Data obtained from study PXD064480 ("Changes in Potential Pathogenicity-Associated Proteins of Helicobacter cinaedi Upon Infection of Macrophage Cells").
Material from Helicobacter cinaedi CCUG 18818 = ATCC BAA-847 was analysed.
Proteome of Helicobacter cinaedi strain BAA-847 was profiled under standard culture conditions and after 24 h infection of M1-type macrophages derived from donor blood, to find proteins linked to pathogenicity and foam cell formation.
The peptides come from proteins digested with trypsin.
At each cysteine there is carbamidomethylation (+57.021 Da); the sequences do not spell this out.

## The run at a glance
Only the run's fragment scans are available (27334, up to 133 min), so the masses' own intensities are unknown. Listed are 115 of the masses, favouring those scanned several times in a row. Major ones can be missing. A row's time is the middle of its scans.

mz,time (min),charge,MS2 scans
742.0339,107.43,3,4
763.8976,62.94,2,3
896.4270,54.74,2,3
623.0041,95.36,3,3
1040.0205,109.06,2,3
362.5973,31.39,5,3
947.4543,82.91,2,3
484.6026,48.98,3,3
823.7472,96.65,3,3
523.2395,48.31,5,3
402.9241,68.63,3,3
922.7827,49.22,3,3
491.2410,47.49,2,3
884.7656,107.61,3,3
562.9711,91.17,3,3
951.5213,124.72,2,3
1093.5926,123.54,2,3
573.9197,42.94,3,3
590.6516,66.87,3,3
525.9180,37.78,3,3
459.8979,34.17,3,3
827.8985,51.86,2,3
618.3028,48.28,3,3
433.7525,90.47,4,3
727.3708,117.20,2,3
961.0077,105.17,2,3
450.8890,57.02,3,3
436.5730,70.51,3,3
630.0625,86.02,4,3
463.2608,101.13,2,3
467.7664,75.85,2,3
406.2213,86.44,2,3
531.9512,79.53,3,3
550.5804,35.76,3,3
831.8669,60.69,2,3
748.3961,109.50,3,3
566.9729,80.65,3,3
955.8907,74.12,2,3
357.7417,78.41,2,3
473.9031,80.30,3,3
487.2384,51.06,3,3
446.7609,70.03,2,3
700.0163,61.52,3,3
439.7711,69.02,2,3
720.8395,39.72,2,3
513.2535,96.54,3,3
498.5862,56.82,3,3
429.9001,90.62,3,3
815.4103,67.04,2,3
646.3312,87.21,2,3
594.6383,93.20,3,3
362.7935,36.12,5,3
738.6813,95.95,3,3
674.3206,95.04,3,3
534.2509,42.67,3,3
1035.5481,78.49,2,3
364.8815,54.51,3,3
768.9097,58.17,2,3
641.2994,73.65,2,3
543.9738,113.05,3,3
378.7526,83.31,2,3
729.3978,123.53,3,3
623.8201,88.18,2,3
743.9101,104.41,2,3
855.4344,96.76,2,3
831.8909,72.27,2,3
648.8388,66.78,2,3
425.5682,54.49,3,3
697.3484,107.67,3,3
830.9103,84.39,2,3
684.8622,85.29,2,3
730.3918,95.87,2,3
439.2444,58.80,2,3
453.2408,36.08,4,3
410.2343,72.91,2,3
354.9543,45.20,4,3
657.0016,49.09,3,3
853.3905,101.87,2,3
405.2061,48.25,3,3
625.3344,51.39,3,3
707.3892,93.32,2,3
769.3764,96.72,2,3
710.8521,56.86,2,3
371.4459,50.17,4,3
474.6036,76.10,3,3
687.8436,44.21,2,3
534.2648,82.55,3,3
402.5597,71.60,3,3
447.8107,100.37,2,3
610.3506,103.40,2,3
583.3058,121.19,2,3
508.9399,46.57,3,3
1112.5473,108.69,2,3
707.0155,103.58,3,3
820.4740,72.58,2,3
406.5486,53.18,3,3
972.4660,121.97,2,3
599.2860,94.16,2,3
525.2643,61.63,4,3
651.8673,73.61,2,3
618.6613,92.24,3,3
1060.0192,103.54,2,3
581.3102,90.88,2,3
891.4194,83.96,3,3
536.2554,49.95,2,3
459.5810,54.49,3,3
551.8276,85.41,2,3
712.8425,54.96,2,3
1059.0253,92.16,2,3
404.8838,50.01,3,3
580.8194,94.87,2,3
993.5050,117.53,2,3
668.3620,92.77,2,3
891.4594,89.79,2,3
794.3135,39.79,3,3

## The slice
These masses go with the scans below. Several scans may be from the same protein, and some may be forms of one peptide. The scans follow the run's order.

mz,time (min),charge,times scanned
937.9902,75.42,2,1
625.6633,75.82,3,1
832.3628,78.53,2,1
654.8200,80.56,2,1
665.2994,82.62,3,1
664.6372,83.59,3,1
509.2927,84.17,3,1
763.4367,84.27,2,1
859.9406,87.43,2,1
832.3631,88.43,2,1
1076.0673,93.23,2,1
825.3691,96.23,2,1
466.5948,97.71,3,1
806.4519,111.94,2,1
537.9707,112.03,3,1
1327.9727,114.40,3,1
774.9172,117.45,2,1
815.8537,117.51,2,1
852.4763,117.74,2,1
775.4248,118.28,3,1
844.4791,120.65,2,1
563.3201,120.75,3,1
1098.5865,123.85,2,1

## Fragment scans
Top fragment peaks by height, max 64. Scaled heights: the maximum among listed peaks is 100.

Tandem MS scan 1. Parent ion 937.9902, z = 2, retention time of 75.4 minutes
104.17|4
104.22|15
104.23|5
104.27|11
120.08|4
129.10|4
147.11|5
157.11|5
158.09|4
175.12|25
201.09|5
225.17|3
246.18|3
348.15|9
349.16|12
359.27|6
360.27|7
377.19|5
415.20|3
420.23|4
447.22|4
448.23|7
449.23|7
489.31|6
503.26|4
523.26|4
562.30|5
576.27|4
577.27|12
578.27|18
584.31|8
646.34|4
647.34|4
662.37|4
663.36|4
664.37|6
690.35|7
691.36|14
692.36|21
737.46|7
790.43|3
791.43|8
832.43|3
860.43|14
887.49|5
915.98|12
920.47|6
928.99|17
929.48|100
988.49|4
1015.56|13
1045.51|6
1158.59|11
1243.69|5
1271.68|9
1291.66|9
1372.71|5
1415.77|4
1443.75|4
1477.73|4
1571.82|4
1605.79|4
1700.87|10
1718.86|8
Fragment matches: y1 +R = 175.12 | y4 +AQE = 503.26 | y8 = 887.49 | y9 +Q = 1015.56 | y11 +FE = 1291.66 | y11(2+) = 646.34 | y13 +GE = 1477.73 | y14 +Q = 1605.79 | y15 +I = 1718.86 | b5 = 584.31 | b7 +FE = 860.43 | b8 +Q = 988.49 | b9 +G = 1045.51 | b9(2+) = 523.26 | b10 +L = 1158.59 | b11 +L = 1271.68 | b12 +T = 1372.71 | b13 +A = 1443.75 | b14 +Q = 1571.82 | b15 +E = 1700.87 | y1-H2O = 157.11 | y1-NH3 = 158.09 | y3-NH3 = 415.20 | a7 = 832.43 | a11 = 1243.69 | a13 = 1415.77 | precursor-H2O(2+) = 928.99 | precursor-NH3(2+) = 929.48 | F immonium = 120.08
Sequence: RIQGEFEQGLLTAQER
Certainty: almost certain, 99%
From: Multifunctional fusion protein (rpoB, A0ABN0B7Z4)

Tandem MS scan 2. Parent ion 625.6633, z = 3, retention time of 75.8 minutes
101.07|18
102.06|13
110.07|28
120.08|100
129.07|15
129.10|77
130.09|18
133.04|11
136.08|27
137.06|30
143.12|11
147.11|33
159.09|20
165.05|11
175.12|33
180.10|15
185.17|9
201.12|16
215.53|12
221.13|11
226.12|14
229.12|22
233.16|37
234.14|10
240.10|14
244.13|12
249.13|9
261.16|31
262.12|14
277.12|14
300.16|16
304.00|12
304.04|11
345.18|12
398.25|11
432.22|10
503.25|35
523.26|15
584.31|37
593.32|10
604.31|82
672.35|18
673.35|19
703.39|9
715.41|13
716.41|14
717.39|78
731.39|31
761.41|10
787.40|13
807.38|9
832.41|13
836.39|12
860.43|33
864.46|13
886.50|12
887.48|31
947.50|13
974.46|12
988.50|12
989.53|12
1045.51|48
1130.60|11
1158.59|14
Same neutral mass as scan 1, in a different charge state and at about the same time. The peaks in common include scan 1's b7, b8, b9, b9(2+), b10, y1, y4 and y8.
Fragment matches: y1 +R = 175.12 | y3 +QE = 432.22 | y4 +A = 503.25 | y5 +T = 604.31 | y6 +L = 717.39 | y8 +GL = 887.48 | b3 +RIQ = 398.25 | b5 +GE = 584.31 | b6 +F = 731.39 | b7 +E = 860.43 | b8 +Q = 988.50 | b9 +G = 1045.51 | b9(2+) = 523.26 | b10 +L = 1158.59 | a6 = 703.39 | a10 = 1130.60 | EF internal = 277.12 | Q immonium = 101.07 | E immonium = 102.06 | F immonium = 120.08
Sequence: RIQGEFEQGLLTAQER
Certainty: almost certain, 99%
From: Multifunctional fusion protein (rpoB, A0ABN0B7Z4)

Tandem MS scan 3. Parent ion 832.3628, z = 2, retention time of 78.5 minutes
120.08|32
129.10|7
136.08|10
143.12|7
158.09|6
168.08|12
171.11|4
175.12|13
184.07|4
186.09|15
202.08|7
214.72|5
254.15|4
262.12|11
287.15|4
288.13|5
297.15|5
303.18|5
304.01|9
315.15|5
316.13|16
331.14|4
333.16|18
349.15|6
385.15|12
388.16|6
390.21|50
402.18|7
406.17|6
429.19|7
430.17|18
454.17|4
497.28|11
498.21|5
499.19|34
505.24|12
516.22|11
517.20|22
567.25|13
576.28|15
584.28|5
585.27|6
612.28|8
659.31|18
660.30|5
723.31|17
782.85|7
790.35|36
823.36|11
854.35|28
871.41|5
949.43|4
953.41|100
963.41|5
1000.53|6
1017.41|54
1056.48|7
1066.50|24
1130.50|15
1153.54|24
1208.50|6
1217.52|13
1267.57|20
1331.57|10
Fragment matches: y1 +R = 175.12 | y3 +GA = 303.18 | y4 +S = 390.21 | y5 +D = 505.24 | y6 +A = 576.28 | y7 +M[Oxidation] = 723.31 | y8 +M = 854.35 | y9 +Y = 1017.41 | y10 +I = 1130.50 | y11 +S = 1217.52 | y12 +N = 1331.57 | b2 +QG = 186.09 | b3 +F = 333.16 | y7-CH4SO = 659.31 | y8-CH4SO = 790.35 | y9-CH4SO = 953.41 | y10-CH4SO = 1066.50 | y11-CH4SO = 1153.54 | y12-CH4SO = 1267.57 | b2-H2O = 168.08 | b3-H2O = 315.15 | b3-NH3 = 316.13 | b4-H2O = 429.19 | b4-NH3 = 430.17 | b5-H2O = 516.22 | b5-NH3 = 517.20 | a2 = 158.09 | precursor-H2O(2+) = 823.36 | NS-H2O internal = 184.07 | NS internal = 202.08 | FN internal = 262.12 | FNS internal = 349.15 | GFNS internal = 406.17 | F immonium = 120.08 | Y immonium = 136.08
Sequence: QGFNSIYMM[Oxidation]ADSGAR
Certainty: highly likely, 95%
From: Multifunctional fusion protein (rpoB, A0ABN0B7Z4)

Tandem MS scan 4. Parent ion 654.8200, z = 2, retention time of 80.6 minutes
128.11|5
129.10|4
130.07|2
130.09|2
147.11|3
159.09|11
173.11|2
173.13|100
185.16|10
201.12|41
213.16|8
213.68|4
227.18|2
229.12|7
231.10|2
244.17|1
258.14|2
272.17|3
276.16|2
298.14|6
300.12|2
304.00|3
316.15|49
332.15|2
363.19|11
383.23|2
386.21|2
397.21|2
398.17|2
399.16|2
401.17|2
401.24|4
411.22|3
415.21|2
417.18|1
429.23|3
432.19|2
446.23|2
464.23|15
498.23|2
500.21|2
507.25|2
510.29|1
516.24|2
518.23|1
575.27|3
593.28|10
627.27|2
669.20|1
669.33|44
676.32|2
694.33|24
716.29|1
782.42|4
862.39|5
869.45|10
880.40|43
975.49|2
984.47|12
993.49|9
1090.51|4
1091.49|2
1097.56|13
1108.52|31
Fragment matches: y1 +K = 147.11 | y2 +E = 276.16 | y3 +S = 363.19 | y4 +T = 464.23 | y5 +E = 593.28 | y6 +T = 694.33 | y7 +W = 880.40 | y8 +I = 993.49 | y9 +D = 1108.52 | b2 +SI = 201.12 | b3 +D = 316.15 | b4 +I = 429.23 | y1-H2O = 129.10 | y1-NH3 = 130.09 | y2-H2O = 258.14 | y4-H2O = 446.23 | y5-H2O = 575.27 | y6-H2O = 676.32 | y7-H2O = 862.39 | y7-NH3(2+) = 432.19 | y8-H2O = 975.49 | y9-H2O = 1090.51 | y9-NH3 = 1091.49 | b3-H2O = 298.14 | b4-H2O = 411.22 | a2 = 173.13 | a4 = 401.24 | ID internal = 229.12 | TE internal = 231.10 | TET internal = 332.15 | WTE internal = 417.18 | DIWT internal = 516.24 | WTET internal = 518.23 | W immonium = 159.09
Sequence: SIDIWTETSEK
Certainty: almost certain, 99%
From: Multifunctional fusion protein (rpoB, A0ABN0B7Z4)
Probably co-isolated: VLLDSIPGENPR, charge 2, m/z 655.36; its peaks: b2 = 213.16 | y2 = 272.17 | y3 = 386.21 | y6 = 669.33 | y7 = 782.42 | y8 = 869.45 | y9 = 984.47 | y10 = 1097.56

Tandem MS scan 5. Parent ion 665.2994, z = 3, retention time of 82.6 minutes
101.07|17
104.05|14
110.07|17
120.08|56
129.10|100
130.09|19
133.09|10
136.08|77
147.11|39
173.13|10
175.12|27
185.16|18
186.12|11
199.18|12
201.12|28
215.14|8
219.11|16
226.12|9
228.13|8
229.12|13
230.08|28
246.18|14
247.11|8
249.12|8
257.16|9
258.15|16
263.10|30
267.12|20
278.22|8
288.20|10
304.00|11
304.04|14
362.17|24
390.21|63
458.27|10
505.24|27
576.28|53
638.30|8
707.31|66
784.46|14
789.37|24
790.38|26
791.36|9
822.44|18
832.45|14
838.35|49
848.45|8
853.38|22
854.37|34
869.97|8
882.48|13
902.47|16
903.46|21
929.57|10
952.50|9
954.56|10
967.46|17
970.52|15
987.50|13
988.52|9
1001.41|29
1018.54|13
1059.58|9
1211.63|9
Fragment matches: y1 +R = 175.12 | y4 +SGA = 390.21 | y5 +D = 505.24 | y6 +A = 576.28 | y7 +M = 707.31 | y8 +M = 838.35 | y9 +Y = 1001.41 | Q immonium = 101.07 | M immonium = 104.05 | F immonium = 120.08 | Y immonium = 136.08
Sequence: TDKQGFN[Deamidated]SIYMMADSGAR isolated at M+1
Certainty: more likely than not, 70%
Close rivals: TDKQ[Deamidated]GFNSIYMMADSGAR isolated at M+1 (less likely, 15%)
From: Multifunctional fusion protein (rpoB, A0ABN0B7Z4)

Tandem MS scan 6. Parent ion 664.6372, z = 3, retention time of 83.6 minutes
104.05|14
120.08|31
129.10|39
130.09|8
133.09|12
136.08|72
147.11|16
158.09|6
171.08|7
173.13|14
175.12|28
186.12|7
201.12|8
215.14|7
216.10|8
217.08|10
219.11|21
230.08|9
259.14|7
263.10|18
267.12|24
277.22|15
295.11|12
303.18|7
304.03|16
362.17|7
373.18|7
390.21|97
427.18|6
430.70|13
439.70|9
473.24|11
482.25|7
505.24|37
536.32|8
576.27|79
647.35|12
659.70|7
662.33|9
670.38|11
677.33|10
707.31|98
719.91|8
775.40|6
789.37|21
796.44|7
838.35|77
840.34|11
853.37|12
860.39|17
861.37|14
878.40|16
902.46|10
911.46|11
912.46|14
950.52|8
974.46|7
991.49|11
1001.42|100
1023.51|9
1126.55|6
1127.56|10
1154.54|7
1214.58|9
Against scan 3, the neutral mass is about 328.18 Da heavier. The peaks in common include that scan's y1, y3, y4, y5 and y6.
Fragment matches: y1 +R = 175.12 | y3 +GA = 303.18 | y4 +S = 390.21 | y5 +D = 505.24 | y6 +A = 576.27 | y7 +M = 707.31 | y8 +M = 838.35 | y9 +Y = 1001.42 | b2 +TD = 217.08 | b4 +KQ = 473.24 | b6 +GF = 677.33 | b8 +NS = 878.40 | b8(2+) = 439.70 | b9 +I = 991.49 | b10 +Y = 1154.54 | y1-NH3 = 158.09 | y4-NH3 = 373.18 | b8-H2O = 860.39 | b8-NH3 = 861.37 | b8-H2O(2+) = 430.70 | b9-NH3 = 974.46 | a10 = 1126.55 | SI-CO internal = 173.13 | SI internal = 201.12 | SGA internal = 216.10 | YM-CO internal = 267.12 | YM internal = 295.11 | M immonium = 104.05 | F immonium = 120.08 | Y immonium = 136.08
Sequence: TDKQGFNSIYMMADSGAR
Certainty: almost certain, 99%
From: Multifunctional fusion protein (rpoB, A0ABN0B7Z4)

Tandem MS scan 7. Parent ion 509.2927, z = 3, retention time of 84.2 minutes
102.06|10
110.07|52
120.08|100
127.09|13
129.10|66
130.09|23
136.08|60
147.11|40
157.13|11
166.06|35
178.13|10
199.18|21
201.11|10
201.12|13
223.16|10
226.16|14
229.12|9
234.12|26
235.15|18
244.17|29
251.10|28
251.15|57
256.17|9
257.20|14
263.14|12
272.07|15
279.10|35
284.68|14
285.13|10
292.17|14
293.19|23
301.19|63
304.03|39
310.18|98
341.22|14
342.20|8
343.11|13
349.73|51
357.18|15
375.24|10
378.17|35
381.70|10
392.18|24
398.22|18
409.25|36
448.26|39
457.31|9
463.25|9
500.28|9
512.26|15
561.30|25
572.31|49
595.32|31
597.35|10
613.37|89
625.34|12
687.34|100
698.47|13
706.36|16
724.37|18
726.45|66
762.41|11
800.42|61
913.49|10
Fragment matches: y1 +K = 147.11 | y2 +Y = 310.18 | y3 +V = 409.25 | y4 +Y = 572.31 | y5 +D = 687.34 | y6 +I = 800.42 | b2 +KK = 257.20 | b2(2+) = 129.10 | b6 = 613.37 | b7 +L = 726.45 | y1-NH3 = 130.09 | y2-H2O = 292.17 | y7-H2O(2+) = 448.26 | DI-CO internal = 201.12 | DI internal = 229.12 | YV-CO internal = 235.15 | DY-CO internal = 251.10 | YV internal = 263.14 | DY internal = 279.10 | LID internal = 342.20 | DIGA internal = 357.18 | DYV internal = 378.17 | IDY internal = 392.18 | Y immonium = 136.08
Sequence: KKDIGALIDYVYK
Certainty: almost certain, 99%
From: Multifunctional fusion protein (rpoB, A0ABN0B7Z4)

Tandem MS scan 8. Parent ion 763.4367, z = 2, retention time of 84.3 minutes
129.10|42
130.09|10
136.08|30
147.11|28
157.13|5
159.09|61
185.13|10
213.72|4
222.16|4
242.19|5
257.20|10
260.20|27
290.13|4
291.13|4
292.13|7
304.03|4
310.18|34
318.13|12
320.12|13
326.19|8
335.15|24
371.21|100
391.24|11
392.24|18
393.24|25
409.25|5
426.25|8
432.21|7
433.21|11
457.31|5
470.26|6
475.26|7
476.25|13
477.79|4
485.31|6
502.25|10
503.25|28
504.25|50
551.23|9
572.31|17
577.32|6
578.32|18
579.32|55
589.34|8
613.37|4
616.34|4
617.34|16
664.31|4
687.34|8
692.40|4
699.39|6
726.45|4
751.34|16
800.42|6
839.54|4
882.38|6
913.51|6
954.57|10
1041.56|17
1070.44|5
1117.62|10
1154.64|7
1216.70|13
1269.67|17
The same neutral mass as scan 7, in a different charge state and at about the same time. Recurring here: scan 7's b6, b7, y1, y2, y3, y4, y5 and y6.
Fragment matches: y1 +K = 147.11 | y2 +Y = 310.18 | y3 +V = 409.25 | y4 +Y = 572.31 | y5 +D = 687.34 | y6 +I = 800.42 | y7 +L = 913.51 | y9 +GA = 1041.56 | y10 +I = 1154.64 | y11 +D = 1269.67 | y12(2+) +K = 699.39 | b2 +KK = 257.20 | b4 +DI = 485.31 | b6 +GA = 613.37 | b7 +L = 726.45 | b8 +I = 839.54 | b9 +D = 954.57 | b9(2+) = 477.79 | b10 +Y = 1117.62 | b11 +V = 1216.70 | y1-H2O = 129.10 | y1-NH3 = 130.09 | a4 = 457.31 | Y immonium = 136.08
Sequence: KKDIGALIDYVYK
Certainty: almost certain, 99%
From: Multifunctional fusion protein (rpoB, A0ABN0B7Z4)

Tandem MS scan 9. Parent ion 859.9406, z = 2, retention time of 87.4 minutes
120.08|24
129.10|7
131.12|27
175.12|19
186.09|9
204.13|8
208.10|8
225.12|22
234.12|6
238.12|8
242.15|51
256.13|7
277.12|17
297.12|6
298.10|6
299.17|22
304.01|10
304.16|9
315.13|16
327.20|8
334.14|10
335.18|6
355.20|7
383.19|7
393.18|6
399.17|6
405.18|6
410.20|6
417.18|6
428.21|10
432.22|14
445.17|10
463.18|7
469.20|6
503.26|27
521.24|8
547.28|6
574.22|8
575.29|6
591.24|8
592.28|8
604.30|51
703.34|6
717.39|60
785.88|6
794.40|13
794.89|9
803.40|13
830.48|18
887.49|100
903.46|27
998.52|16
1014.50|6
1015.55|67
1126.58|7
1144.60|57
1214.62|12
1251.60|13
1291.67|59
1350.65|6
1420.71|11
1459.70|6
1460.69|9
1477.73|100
Compared with scan 1, this peptide measures about 156.10 Da lighter. Shared peaks include scan 1's y1, y4, y8, y9, y11 and y13. Shifted by that mass: that scan's b5 to 428.21 (b4 here).
Fragment matches: y1 +R = 175.12 | y2 +E = 304.16 | y3 +Q = 432.22 | y4 +A = 503.26 | y5 +T = 604.30 | y6 +L = 717.39 | y7 +L = 830.48 | y8 +G = 887.49 | y9 +Q = 1015.55 | y10 +E = 1144.60 | y11 +F = 1291.67 | y12 +E = 1420.71 | y13 +G = 1477.73 | y14(2+) +Q = 803.40 | b2 +IQ = 242.15 | b3 +G = 299.17 | b4 +E = 428.21 | b5 +F = 575.29 | y9-NH3 = 998.52 | y10-H2O = 1126.58 | y13-NH3 = 1460.69 | y14-H2O(2+) = 794.40 | y14-NH3(2+) = 794.89 | b2-NH3 = 225.12 | b4-H2O = 410.20 | a5 = 547.28 | QG internal = 186.09 | EF internal = 277.12 | QGE-H2O internal = 297.12 | QGE internal = 315.13 | GEF internal = 334.14 | FEQ internal = 405.18 | GEFE internal = 463.18 | F immonium = 120.08
Sequence: IQGEFEQGLLTAQER
Certainty: almost certain, 99%
From: Multifunctional fusion protein (rpoB, A0ABN0B7Z4)

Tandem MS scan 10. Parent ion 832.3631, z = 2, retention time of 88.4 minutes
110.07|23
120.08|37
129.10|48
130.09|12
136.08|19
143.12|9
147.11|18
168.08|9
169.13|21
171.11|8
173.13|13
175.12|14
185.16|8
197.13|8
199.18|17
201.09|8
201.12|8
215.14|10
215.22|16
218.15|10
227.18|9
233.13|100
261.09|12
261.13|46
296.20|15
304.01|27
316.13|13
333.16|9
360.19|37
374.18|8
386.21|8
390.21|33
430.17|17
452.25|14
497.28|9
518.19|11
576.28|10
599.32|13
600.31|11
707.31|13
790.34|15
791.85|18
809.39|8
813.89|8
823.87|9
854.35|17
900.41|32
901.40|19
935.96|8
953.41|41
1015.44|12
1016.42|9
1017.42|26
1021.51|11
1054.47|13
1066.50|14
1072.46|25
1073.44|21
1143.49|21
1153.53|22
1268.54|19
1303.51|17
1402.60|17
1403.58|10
Same precursor as scan 3, but 10 min later. A modification may sit on another residue here, which would move the fragments between the two sites. Shared peaks include scan 3's b3, y1, y4, y6, y8 and y9.
Fragment matches: y1 +R = 175.12 | y4 +SGA = 390.21 | y6 +AD = 576.28 | y7 +M = 707.31 | y8 +M[Oxidation] = 854.35 | y9 +Y = 1017.42 | b3 +QGF = 333.16 | y9-CH4SO = 953.41 | y10-CH4SO = 1066.50 | y11-CH4SO = 1153.53 | b2-H2O = 168.08 | b3-NH3 = 316.13 | b4-NH3 = 430.17 | F immonium = 120.08 | Y immonium = 136.08
Sequence: QGFNSIYM[Oxidation]MADSGAR
Certainty: highly likely, 95%
From: Multifunctional fusion protein (rpoB, A0ABN0B7Z4)

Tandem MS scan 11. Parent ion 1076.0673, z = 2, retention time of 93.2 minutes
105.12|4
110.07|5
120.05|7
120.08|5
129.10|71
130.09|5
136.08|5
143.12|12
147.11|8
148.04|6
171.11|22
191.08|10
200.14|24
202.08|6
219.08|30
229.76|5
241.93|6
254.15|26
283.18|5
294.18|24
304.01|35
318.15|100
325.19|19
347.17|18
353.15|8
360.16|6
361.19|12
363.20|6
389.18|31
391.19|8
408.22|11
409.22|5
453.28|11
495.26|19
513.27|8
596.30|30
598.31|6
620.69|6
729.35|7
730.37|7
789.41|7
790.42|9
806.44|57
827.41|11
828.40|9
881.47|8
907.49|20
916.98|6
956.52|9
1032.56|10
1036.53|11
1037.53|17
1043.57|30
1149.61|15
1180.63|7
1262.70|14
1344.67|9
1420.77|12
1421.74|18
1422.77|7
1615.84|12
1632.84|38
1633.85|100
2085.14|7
Fragment matches: y1 +K = 147.11 | y2 +F = 294.18 | y3 +N = 408.22 | y4 +S = 495.26 | y5 +T = 596.30 | y7 +PI = 806.44 | y8 +T = 907.49 | y9 +E = 1036.53 | y10 +I = 1149.61 | y11 +I = 1262.70 | y13 +GT = 1420.77 | y15 +PD = 1632.84 | b2 +GL = 171.11 | b3 +M[Oxidation] = 318.15 | b4 +A = 389.18 | b7 +KPD = 729.35 | y1-H2O = 129.10 | y1-NH3 = 130.09 | y3-NH3 = 391.19 | y7-NH3 = 789.41 | y15-NH3 = 1615.84 | b3-CH4SO = 254.15 | b4-CH4SO = 325.19 | b5-CH4SO = 453.28 | a2 = 143.12 | a4 = 361.19 | M[Oxidation]A-CO internal = 191.08 | AK internal = 200.14 | SN internal = 202.08 | M[Oxidation]A internal = 219.08 | M[Oxidation]AK internal = 347.17 | PITSN internal = 513.27 | F immonium = 120.08 | y7-NH3 isotope = 790.42 | y9 isotope = 1037.53 | y15 isotope = 1633.85
Sequence: GLM[Oxidation]AKPDGTIIETPITSNFK isolated at M+2
Certainty: almost certain, 99%
From: Multifunctional fusion protein (rpoB, A0ABN0B7Z4)

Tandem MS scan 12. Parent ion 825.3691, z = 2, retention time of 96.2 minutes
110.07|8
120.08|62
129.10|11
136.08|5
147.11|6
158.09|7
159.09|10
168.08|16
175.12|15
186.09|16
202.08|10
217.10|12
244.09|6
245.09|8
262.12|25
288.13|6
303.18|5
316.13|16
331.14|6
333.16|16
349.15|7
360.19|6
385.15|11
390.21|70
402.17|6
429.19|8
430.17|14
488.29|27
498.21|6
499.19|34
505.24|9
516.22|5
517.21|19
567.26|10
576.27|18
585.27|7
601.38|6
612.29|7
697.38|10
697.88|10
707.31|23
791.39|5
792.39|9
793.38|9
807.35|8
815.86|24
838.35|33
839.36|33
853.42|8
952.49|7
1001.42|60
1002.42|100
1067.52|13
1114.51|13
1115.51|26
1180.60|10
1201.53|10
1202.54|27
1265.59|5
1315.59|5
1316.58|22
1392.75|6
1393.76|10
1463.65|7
Fragment matches: y1 +R = 175.12 | y3 +GA = 303.18 | y4 +S = 390.21 | y5 +D = 505.24 | y6 +A = 576.27 | y7 +M = 707.31 | y8 +M = 838.35 | y9 +Y = 1001.42 | y10 +I = 1114.51 | y11 +S = 1201.53 | y12 +N = 1315.59 | b2 +QG = 186.09 | b3 +F = 333.16 | b2-H2O = 168.08 | b3-NH3 = 316.13 | b4-H2O = 429.19 | b4-NH3 = 430.17 | b5-H2O = 516.22 | b5-NH3 = 517.21 | a2 = 158.09 | NS internal = 202.08 | FN internal = 262.12 | FNS-H2O internal = 331.14 | FNS internal = 349.15 | F immonium = 120.08 | Y immonium = 136.08 | y8 isotope = 839.36 | y9 isotope = 1002.42 | y10 isotope = 1115.51 | y11 isotope = 1202.54 | y12 isotope = 1316.58
Sequence: QGFNSIYMMADSGAR isolated at M+2
Certainty: almost certain, 99%
From: Multifunctional fusion protein (rpoB, A0ABN0B7Z4)

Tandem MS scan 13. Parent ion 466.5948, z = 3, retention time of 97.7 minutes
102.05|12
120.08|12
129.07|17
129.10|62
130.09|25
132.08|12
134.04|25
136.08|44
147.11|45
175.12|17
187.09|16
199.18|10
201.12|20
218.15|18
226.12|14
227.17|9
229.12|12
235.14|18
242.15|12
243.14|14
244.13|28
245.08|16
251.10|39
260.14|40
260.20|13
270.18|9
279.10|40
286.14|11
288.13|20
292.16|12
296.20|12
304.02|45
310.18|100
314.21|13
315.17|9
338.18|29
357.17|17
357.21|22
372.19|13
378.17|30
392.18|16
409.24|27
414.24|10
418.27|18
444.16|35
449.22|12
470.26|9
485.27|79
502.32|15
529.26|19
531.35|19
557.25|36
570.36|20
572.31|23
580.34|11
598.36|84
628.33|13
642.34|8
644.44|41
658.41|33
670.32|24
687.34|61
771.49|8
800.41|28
Compared with scan 7, this peptide measures about 128.09 Da lighter. The peaks in common include that scan's y1, y2, y4, y5 and y6. Shifted by that mass: scan 7's b6 to 485.27 (b5 here), b7 to 598.36 (b6 here).
Fragment matches: y1 +K = 147.11 | y2 +Y = 310.18 | y4 +YV = 572.31 | y5 +D = 687.34 | y6 +I = 800.41 | b2 +KD = 244.13 | b3 +I = 357.21 | b4 +G = 414.24 | b5 +A = 485.27 | b5(2+) = 243.14 | b6 +L = 598.36 | y1-H2O = 129.10 | y1-NH3 = 130.09 | y2-H2O = 292.16 | b2-H2O = 226.12 | b6-H2O = 580.34 | a6 = 570.36 | IGA internal = 242.15 | DIG internal = 286.14 | DIGA internal = 357.17 | DYV internal = 378.17 | IDY internal = 392.18 | Y immonium = 136.08
Sequence: KDIGALIDYVYK
Certainty: almost certain, 99%
From: Multifunctional fusion protein (rpoB, A0ABN0B7Z4)
Probably co-isolated: VKEGDVLGVLELK, charge 3, m/z 466.95; its peaks: y2 = 260.20 | y4 = 502.32 | b5 = 529.26 | b6 = 628.33 | y6 = 658.41 | y7 = 771.49

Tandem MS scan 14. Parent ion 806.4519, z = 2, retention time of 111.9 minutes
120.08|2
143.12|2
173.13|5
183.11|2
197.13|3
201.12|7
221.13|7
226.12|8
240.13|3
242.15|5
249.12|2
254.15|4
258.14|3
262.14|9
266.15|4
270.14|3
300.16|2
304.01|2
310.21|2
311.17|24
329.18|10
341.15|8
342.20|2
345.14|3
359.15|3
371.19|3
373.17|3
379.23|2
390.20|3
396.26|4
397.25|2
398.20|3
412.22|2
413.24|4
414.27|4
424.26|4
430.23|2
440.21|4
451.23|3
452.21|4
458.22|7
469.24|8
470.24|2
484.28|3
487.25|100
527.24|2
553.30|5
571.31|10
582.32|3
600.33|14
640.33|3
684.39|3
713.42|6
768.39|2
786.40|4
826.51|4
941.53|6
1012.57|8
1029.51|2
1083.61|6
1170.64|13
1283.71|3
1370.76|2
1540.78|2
Fragment matches: y2 +DK = 262.14 | y3 +Q = 390.20 | y4 +P = 487.25 | y6 +II = 713.42 | y7 +I = 826.51 | y8 +D = 941.53 | y10 +AA = 1083.61 | y11 +S = 1170.64 | y12 +I = 1283.71 | y13 +S = 1370.76 | b3 +AGI = 242.15 | b4 +S = 329.18 | b7 +ISA = 600.33 | b9 +AD = 786.40 | b11 +II = 1012.57 | y3-NH3 = 373.17 | y4-H2O = 469.24 | b4-H2O = 311.17 | b5-H2O = 424.26 | b7-H2O = 582.32 | b9-H2O = 768.39 | IS-CO internal = 173.13 | IS-H2O internal = 183.11 | IS internal = 201.12 | PQ internal = 226.12 | GIS-H2O internal = 240.13 | GIS internal = 258.14 | ADI internal = 300.16 | PQD internal = 341.15 | DII internal = 342.20 | SAAD internal = 345.14 | AADI internal = 371.19 | ADII internal = 413.24
Sequence: AGISISAADIIIPQDK
Certainty: almost certain, 99%
From: Multifunctional fusion protein (rpoB, A0ABN0B7Z4)

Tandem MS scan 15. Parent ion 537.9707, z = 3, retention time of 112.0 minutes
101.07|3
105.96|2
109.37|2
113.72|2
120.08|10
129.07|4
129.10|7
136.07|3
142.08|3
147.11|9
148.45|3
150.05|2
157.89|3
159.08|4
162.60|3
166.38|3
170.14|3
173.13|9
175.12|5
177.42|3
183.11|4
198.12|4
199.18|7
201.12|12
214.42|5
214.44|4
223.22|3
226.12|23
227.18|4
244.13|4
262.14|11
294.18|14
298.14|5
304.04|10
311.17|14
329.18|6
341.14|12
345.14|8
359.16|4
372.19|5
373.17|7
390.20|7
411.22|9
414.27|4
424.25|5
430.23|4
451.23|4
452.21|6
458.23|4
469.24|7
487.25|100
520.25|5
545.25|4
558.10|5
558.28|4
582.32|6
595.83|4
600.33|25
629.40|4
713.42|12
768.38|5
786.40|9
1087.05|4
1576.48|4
The same neutral mass as scan 14, in a different charge state and at about the same time. Shared peaks include scan 14's b4, b7, b9, y2, y3, y4 and y6.
Fragment matches: y1 +K = 147.11 | y2 +D = 262.14 | y3 +Q = 390.20 | y4 +P = 487.25 | y4(2+) = 244.13 | y6 +II = 713.42 | b2 +AG = 129.07 | b4 +IS = 329.18 | b7 +ISA = 600.33 | b9 +AD = 786.40 | y1-H2O = 129.10 | y3-H2O = 372.19 | y3-NH3 = 373.17 | y4-H2O = 469.24 | b4-H2O = 311.17 | b5-H2O = 424.25 | b7-H2O = 582.32 | b9-H2O = 768.38 | a2 = 101.07 | SA internal = 159.08 | IS-CO internal = 173.13 | IS-H2O internal = 183.11 | PQ-CO internal = 198.12 | II-CO internal = 199.18 | IS internal = 201.12 | PQ internal = 226.12 | II internal = 227.18 | PQD internal = 341.14 | SAAD internal = 345.14
Sequence: AGISISAADIIIPQDK
Certainty: almost certain, 99%
From: Multifunctional fusion protein (rpoB, A0ABN0B7Z4)

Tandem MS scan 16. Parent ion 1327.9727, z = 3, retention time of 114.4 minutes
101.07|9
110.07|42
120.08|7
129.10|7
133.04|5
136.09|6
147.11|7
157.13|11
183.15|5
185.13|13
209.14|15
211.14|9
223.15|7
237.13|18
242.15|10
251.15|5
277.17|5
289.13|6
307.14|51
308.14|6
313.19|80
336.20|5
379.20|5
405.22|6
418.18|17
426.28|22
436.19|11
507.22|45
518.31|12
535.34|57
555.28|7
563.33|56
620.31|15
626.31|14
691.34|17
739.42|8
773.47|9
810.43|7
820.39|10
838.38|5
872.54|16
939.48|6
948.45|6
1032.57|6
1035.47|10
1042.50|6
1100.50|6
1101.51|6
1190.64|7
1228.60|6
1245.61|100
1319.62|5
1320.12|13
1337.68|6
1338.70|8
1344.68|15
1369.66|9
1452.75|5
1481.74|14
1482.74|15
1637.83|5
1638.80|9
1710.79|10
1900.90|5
Fragment matches: y1 +K = 147.11 | y2 +C = 307.14 | y3 +E = 436.19 | y4 +A = 507.22 | y5 +I = 620.31 | y6 +A = 691.34 | y7 +E = 820.39 | y8 +Q = 948.45 | y9 +S = 1035.47 | y11 +PL = 1245.61 | y12 +V = 1344.68 | y13 +H = 1481.74 | b2 +AI = 185.13 | b3 +Q = 313.19 | b4 +L = 426.28 | b5 +H = 563.33 | b7 +PL = 773.47 | b8 +V = 872.54 | b9 +C = 1032.57 | b11 +SA = 1190.64 | b15 = 1637.83 | b24(2+) = 1319.62 | y1-H2O = 129.10 | y2-H2O = 289.13 | y3-H2O = 418.18 | y11-NH3 = 1228.60 | a2 = 157.13 | a5 = 535.34 | PL-CO internal = 183.15 | VH-CO internal = 209.14 | PL internal = 211.14 | LH-CO internal = 223.15 | VH internal = 237.13 | IQ internal = 242.15 | LH internal = 251.15 | VHV internal = 336.20 | PLSQE internal = 555.28 | PLSQEA internal = 626.31 | Q immonium = 101.07 | H immonium = 110.07 | F immonium = 120.08 | C(cam) immonium = 133.04 | b24(2+) isotope = 1320.12 | y13 isotope = 1482.74
Sequence: AIQLHPLVCSAFNADFDGDQMAVHVPLSQEAIAECK
Certainty: almost certain, 99%
From: Multifunctional fusion protein (rpoB, A0ABN0B7Z4)

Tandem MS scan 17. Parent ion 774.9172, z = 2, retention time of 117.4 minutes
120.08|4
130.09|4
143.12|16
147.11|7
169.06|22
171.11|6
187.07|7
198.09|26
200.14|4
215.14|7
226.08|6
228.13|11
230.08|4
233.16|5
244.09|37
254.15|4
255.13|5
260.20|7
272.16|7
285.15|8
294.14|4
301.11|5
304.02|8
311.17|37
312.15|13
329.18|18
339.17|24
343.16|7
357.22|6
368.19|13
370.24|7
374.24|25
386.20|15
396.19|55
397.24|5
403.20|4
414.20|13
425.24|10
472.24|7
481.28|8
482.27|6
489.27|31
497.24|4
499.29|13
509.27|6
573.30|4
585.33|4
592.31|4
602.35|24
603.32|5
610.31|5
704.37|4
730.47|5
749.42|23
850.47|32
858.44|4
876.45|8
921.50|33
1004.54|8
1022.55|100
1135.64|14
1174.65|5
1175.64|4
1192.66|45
Fragment matches: y1 +K = 147.11 | y2 +L = 260.20 | y3 +N = 374.24 | y4 +D = 489.27 | y5 +L = 602.35 | y6 +F = 749.42 | y7 +T = 850.47 | y8 +A = 921.50 | y9 +T = 1022.55 | y10 +I = 1135.64 | y11 +G = 1192.66 | b2 +EG = 187.07 | b3 +G = 244.09 | b5 +LG = 414.20 | y1-NH3 = 130.09 | y4-NH3 = 472.24 | y5-NH3 = 585.33 | y9-H2O = 1004.54 | y11-H2O = 1174.65 | y11-NH3 = 1175.64 | b2-H2O = 169.06 | b3-H2O = 226.08 | b4-H2O = 339.17 | b5-H2O = 396.19 | b6-H2O = 509.27 | b7-H2O = 610.31 | a5 = 386.20 | GL-CO internal = 143.12 | GL internal = 171.11 | NL-CO internal = 200.14 | IT internal = 215.14 | NL internal = 228.13 | DN internal = 230.08 | GIT-H2O internal = 254.15 | GIT internal = 272.16 | GGLG internal = 285.15 | LDN internal = 343.16 | F immonium = 120.08
Sequence: EGGLGITATFLDNLK
Certainty: almost certain, 99%
From: Multifunctional fusion protein (rpoB, A0ABN0B7Z4)

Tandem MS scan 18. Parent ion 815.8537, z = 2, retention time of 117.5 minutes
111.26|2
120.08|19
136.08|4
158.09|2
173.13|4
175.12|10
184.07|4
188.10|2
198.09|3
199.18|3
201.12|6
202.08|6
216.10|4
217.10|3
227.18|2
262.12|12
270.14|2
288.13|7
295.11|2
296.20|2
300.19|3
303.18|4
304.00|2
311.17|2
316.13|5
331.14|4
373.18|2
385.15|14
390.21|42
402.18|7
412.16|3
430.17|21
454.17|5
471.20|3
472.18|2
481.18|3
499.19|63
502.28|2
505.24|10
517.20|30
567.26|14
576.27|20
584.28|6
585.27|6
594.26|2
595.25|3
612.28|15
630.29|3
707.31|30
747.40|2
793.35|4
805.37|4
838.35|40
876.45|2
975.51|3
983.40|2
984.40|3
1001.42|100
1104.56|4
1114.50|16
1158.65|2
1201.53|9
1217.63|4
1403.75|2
Relative to scan 3, the neutral mass is about 33.02 Da lighter. Recurring here: scan 3's y1, y3, y4, y5 and y6.
Fragment matches: y1 +R = 175.12 | y3 +GA = 303.18 | y4 +S = 390.21 | y5 +D = 505.24 | y6 +A = 576.27 | y7 +M = 707.31 | y8 +M = 838.35 | y9 +Y = 1001.42 | y10 +I = 1114.50 | y11 +S = 1201.53 | b3 +[Gln->pyro-Glu]-QGF = 316.13 | b4 +N = 430.17 | b5 +S = 517.20 | b6 +I = 630.29 | b7 +Y = 793.35 | y1-NH3 = 158.09 | y4-NH3 = 373.18 | y9-H2O = 983.40 | y9-NH3 = 984.40 | b4-H2O = 412.16 | b5-H2O = 499.19 | b6-H2O = 612.28 | a3 = 288.13 | a4 = 402.18 | SI-CO internal = 173.13 | NS-H2O internal = 184.07 | SGA-H2O internal = 198.09 | SI internal = 201.12 | NS internal = 202.08 | SGA internal = 216.10 | FN internal = 262.12 | YM internal = 295.11 | F immonium = 120.08 | Y immonium = 136.08
Sequence: [Gln->pyro-Glu]-QGFNSIYMMADSGAR
Certainty: almost certain, 99%
From: Multifunctional fusion protein (rpoB, A0ABN0B7Z4)

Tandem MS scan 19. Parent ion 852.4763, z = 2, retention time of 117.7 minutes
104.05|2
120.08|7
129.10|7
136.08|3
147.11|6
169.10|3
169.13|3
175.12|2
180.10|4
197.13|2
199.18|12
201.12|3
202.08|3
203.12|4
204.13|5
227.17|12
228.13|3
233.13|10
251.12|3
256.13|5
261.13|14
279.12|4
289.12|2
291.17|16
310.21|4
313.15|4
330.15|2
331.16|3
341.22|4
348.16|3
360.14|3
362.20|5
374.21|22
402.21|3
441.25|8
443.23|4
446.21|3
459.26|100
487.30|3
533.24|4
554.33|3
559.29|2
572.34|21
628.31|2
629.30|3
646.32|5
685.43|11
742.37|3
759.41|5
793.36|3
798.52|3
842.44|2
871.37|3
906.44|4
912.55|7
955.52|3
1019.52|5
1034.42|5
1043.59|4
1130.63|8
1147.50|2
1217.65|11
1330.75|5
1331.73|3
Fragment matches: y1 +K = 147.11 | y2 +G = 204.13 | y3 +S = 291.17 | y4 +A = 362.20 | y5 +P = 459.26 | y6 +L = 572.34 | y7 +L = 685.43 | y8 +I = 798.52 | y9 +N = 912.55 | y10 +M = 1043.59 | y11 +S = 1130.63 | y12 +S = 1217.65 | y13 +L = 1330.75 | b2 +LL = 227.17 | b3 +M[Oxidation] = 374.21 | b4 +L = 487.30 | b8 = 906.44 | b9 +I = 1019.52 | y1-H2O = 129.10 | y5-H2O = 441.25 | y6-H2O = 554.33 | b3-CH4SO = 310.21 | a2 = 199.18 | PA internal = 169.10 | LS internal = 201.12 | NI internal = 228.13 | LM[Oxidation]-CO internal = 233.13 | PAS internal = 256.13 | LM[Oxidation] internal = 261.13 | PASG internal = 313.15 | M[Oxidation]LS-H2O internal = 330.15 | NIL internal = 341.22 | M[Oxidation]LS internal = 348.16 | M immonium = 104.05
Sequence: LLM[Oxidation]LSSMNILLPASGK
Certainty: almost certain, 99%
From: Multifunctional fusion protein (rpoB, A0ABN0B7Z4)

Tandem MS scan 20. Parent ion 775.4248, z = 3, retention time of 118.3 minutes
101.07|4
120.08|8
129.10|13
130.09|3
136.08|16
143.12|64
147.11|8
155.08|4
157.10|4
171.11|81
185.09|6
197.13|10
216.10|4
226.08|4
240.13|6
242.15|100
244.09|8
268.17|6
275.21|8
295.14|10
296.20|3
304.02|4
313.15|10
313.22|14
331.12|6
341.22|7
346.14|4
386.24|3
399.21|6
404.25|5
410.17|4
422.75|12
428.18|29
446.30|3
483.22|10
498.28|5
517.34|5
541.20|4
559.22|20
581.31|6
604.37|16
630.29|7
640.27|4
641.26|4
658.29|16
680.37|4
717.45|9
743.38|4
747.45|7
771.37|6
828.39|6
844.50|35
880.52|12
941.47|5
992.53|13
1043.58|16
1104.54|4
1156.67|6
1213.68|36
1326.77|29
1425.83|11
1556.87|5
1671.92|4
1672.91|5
Fragment matches: y1 +K = 147.11 | y2 +K = 275.21 | y3 +E = 404.25 | y4 +L = 517.34 | y5 +S = 604.37 | y6 +L = 717.45 | y7 +Y = 880.52 | y8 +Y = 1043.58 | y9 +L = 1156.67 | y10 +G = 1213.68 | y11 +L = 1326.77 | y12 +V = 1425.83 | y13 +M = 1556.87 | y14 +D = 1671.92 | y17(2+) +PSQ = 992.53 | b2 +AV = 171.11 | b3 +A = 242.15 | b4 +V = 341.22 | y1-H2O = 129.10 | y1-NH3 = 130.09 | y3-H2O = 386.24 | a2 = 143.12 | a4 = 313.22 | PS-CO internal = 157.10 | PS internal = 185.09 | VP internal = 197.13 | SQ internal = 216.10 | QD internal = 244.09 | AVP internal = 268.17 | PSQ-H2O internal = 295.14 | PSQ internal = 313.15 | SQD internal = 331.12 | PSQD internal = 428.18 | PSQDM internal = 559.22 | PSQDMV internal = 658.29 | Q immonium = 101.07 | Y immonium = 136.08
Sequence: AVAVPSQDMVLGLYYLSLEKK
Certainty: almost certain, 99%
From: Multifunctional fusion protein (rpoB, A0ABN0B7Z4)

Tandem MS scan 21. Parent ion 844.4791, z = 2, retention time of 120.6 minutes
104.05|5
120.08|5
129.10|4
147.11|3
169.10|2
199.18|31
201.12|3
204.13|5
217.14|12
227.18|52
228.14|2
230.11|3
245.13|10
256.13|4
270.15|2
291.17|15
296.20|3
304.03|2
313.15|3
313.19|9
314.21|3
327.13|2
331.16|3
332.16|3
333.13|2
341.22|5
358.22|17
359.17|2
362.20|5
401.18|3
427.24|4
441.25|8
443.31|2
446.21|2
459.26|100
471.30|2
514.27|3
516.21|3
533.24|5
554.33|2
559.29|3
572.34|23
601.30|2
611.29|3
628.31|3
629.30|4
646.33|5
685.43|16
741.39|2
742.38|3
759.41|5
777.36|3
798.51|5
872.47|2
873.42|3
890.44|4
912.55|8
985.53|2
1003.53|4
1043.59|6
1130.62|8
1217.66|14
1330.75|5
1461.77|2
Against scan 19, the neutral mass is about 15.99 Da lighter. Recurring here: scan 19's y6, y7, y8, y9, y10, y11, y12 and y13. Shifted by that mass: that scan's b3 to 358.22, b4 to 471.30, b8 to 890.44, b9 to 1003.53.
Fragment matches: y1 +K = 147.11 | y2 +G = 204.13 | y3 +S = 291.17 | y4 +A = 362.20 | y5 +P = 459.26 | y6 +L = 572.34 | y7 +L = 685.43 | y8 +I = 798.51 | y9 +N = 912.55 | y10 +M = 1043.59 | y11 +S = 1130.62 | y12 +S = 1217.66 | y13 +L = 1330.75 | y14 +M = 1461.77 | b2 +LL = 227.18 | b3 +M = 358.22 | b4 +L = 471.30 | b8 = 890.44 | b9 +I = 1003.53 | y1-H2O = 129.10 | y5-H2O = 441.25 | y6-H2O = 554.33 | b8-NH3 = 873.42 | a2 = 199.18 | a4 = 443.31 | PA internal = 169.10 | LS internal = 201.12 | LM-CO internal = 217.14 | NI internal = 228.14 | LM internal = 245.13 | PAS internal = 256.13 | PASG internal = 313.15 | MLS internal = 332.16 | SMN internal = 333.13 | NIL internal = 341.22 | MNI internal = 359.17 | SMNI internal = 446.21 | M immonium = 104.05
Sequence: LLMLSSMNILLPASGK
Certainty: almost certain, 99%
From: Multifunctional fusion protein (rpoB, A0ABN0B7Z4)

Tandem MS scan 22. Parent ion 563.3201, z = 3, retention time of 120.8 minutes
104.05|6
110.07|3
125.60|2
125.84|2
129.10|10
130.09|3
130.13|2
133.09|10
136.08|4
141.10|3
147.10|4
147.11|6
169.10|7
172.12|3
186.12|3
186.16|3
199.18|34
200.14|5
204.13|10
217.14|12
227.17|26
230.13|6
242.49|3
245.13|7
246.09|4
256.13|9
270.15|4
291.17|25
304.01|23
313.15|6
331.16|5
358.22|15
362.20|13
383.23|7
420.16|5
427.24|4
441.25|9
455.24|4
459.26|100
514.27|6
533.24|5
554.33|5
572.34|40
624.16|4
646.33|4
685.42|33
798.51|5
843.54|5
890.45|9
Same neutral mass as scan 21, at another charge and at about the same time. Recurring here: scan 21's y1, y2, y3, y4, y5, y6, y7 and y8.
Fragment matches: y1 +K = 147.11 | y2 +G = 204.13 | y3 +S = 291.17 | y4 +A = 362.20 | y5 +P = 459.26 | y5(2+) = 230.13 | y6 +L = 572.34 | y7 +L = 685.42 | y8 +I = 798.51 | b2 +LL = 227.17 | b3 +M = 358.22 | b8 = 890.45 | y1-H2O = 129.10 | y1-NH3 = 130.09 | y2-H2O = 186.12 | y5-H2O = 441.25 | y6-H2O = 554.33 | a2 = 199.18 | PA-CO internal = 141.10 | PA internal = 169.10 | LM-CO internal = 217.14 | LM internal = 245.13 | MN internal = 246.09 | PAS internal = 256.13 | PASG internal = 313.15 | SSMN internal = 420.16 | M immonium = 104.05
Sequence: LLMLSSMNILLPASGK
Certainty: almost certain, 99%
From: Multifunctional fusion protein (rpoB, A0ABN0B7Z4)

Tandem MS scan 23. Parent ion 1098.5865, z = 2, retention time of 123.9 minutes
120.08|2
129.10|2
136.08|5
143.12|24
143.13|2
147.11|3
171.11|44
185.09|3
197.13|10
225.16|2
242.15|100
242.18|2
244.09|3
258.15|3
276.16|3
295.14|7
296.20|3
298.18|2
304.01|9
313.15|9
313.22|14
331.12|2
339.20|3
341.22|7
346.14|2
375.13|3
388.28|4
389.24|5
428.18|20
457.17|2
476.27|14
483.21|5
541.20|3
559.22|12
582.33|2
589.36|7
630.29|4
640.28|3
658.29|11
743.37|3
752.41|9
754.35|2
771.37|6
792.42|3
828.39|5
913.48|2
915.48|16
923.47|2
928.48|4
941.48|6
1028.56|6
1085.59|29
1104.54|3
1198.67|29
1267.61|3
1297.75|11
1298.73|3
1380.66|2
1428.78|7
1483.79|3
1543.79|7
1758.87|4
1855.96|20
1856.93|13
Relative to scan 20, this peptide measures about 128.09 Da lighter. Recurring here: that scan's b2, b3, b4 and y1. Shifted by that mass: that scan's y3 to 276.16 (y2 here), y4 to 389.24 (y3 here), y5 to 476.27 (y4 here), y6 to 589.36 (y5 here), y7 to 752.41 (y6 here).
Fragment matches: y1 +K = 147.11 | y2 +E = 276.16 | y3 +L = 389.24 | y4 +S = 476.27 | y5 +L = 589.36 | y6 +Y = 752.41 | y7 +Y = 915.48 | y8 +L = 1028.56 | y9 +G = 1085.59 | y10 +L = 1198.67 | y11 +V = 1297.75 | y12 +M = 1428.78 | y16 = 1855.96 | y16(2+) = 928.48 | b2 +AV = 171.11 | b3 +A = 242.15 | b4 +V = 341.22 | y1-H2O = 129.10 | y2-H2O = 258.15 | a2 = 143.12 | a4 = 313.22 | PS internal = 185.09 | VP internal = 197.13 | QD internal = 244.09 | PSQ-H2O internal = 295.14 | PSQ internal = 313.15 | DMV internal = 346.14 | QDM internal = 375.13 | PSQD internal = 428.18 | PSQDM internal = 559.22 | PSQDMV internal = 658.29 | Y immonium = 136.08
Sequence: AVAVPSQDMVLGLYYLSLEK
Certainty: almost certain, 99%
From: Multifunctional fusion protein (rpoB, A0ABN0B7Z4)

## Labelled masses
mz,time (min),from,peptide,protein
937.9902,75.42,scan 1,RIQGEFEQGLLTAQER,rpoB
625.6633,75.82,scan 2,RIQGEFEQGLLTAQER,rpoB
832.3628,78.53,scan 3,QGFNSIYMM[Oxidation]ADSGAR,rpoB
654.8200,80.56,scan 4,SIDIWTETSEK,rpoB
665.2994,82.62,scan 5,TDKQGFN[Deamidated]SIYMMADSGAR isolated at M+1 (uncertain),rpoB
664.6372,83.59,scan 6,TDKQGFNSIYMMADSGAR,rpoB
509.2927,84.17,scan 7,KKDIGALIDYVYK,rpoB
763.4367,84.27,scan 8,KKDIGALIDYVYK,rpoB
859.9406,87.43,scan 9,IQGEFEQGLLTAQER,rpoB
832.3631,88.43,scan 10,QGFNSIYM[Oxidation]MADSGAR,rpoB
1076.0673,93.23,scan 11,GLM[Oxidation]AKPDGTIIETPITSNFK isolated at M+2,rpoB
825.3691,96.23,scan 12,QGFNSIYMMADSGAR isolated at M+2,rpoB
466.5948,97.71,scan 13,KDIGALIDYVYK,rpoB
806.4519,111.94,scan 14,AGISISAADIIIPQDK,rpoB
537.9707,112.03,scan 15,AGISISAADIIIPQDK,rpoB
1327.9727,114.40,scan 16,AIQLHPLVCSAFNADFDGDQMAVHVPLSQEAIAECK,rpoB
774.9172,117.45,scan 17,EGGLGITATFLDNLK,rpoB
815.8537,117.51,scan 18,[Gln->pyro-Glu]-QGFNSIYMMADSGAR,rpoB
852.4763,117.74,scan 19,LLM[Oxidation]LSSMNILLPASGK,rpoB
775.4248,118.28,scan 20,AVAVPSQDMVLGLYYLSLEKK,rpoB
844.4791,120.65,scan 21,LLMLSSMNILLPASGK,rpoB
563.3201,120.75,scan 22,LLMLSSMNILLPASGK,rpoB
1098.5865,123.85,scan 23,AVAVPSQDMVLGLYYLSLEK,rpoB

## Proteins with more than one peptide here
- Scans 1, 2, 3, 4, 5, 6, 7, 8, 9, 10, 11, 12, 13, 14, 15, 16, 17, 18, 19, 20, 21, 22 and 23: 14 peptides of Multifunctional fusion protein (rpoB, A0ABN0B7Z4). These scans cover residues 1835-1907, 1974-2001, 2011-2026, 2039-2054, 2058-2068, 2079-2096 and 2110-2129 of its 2891 residues.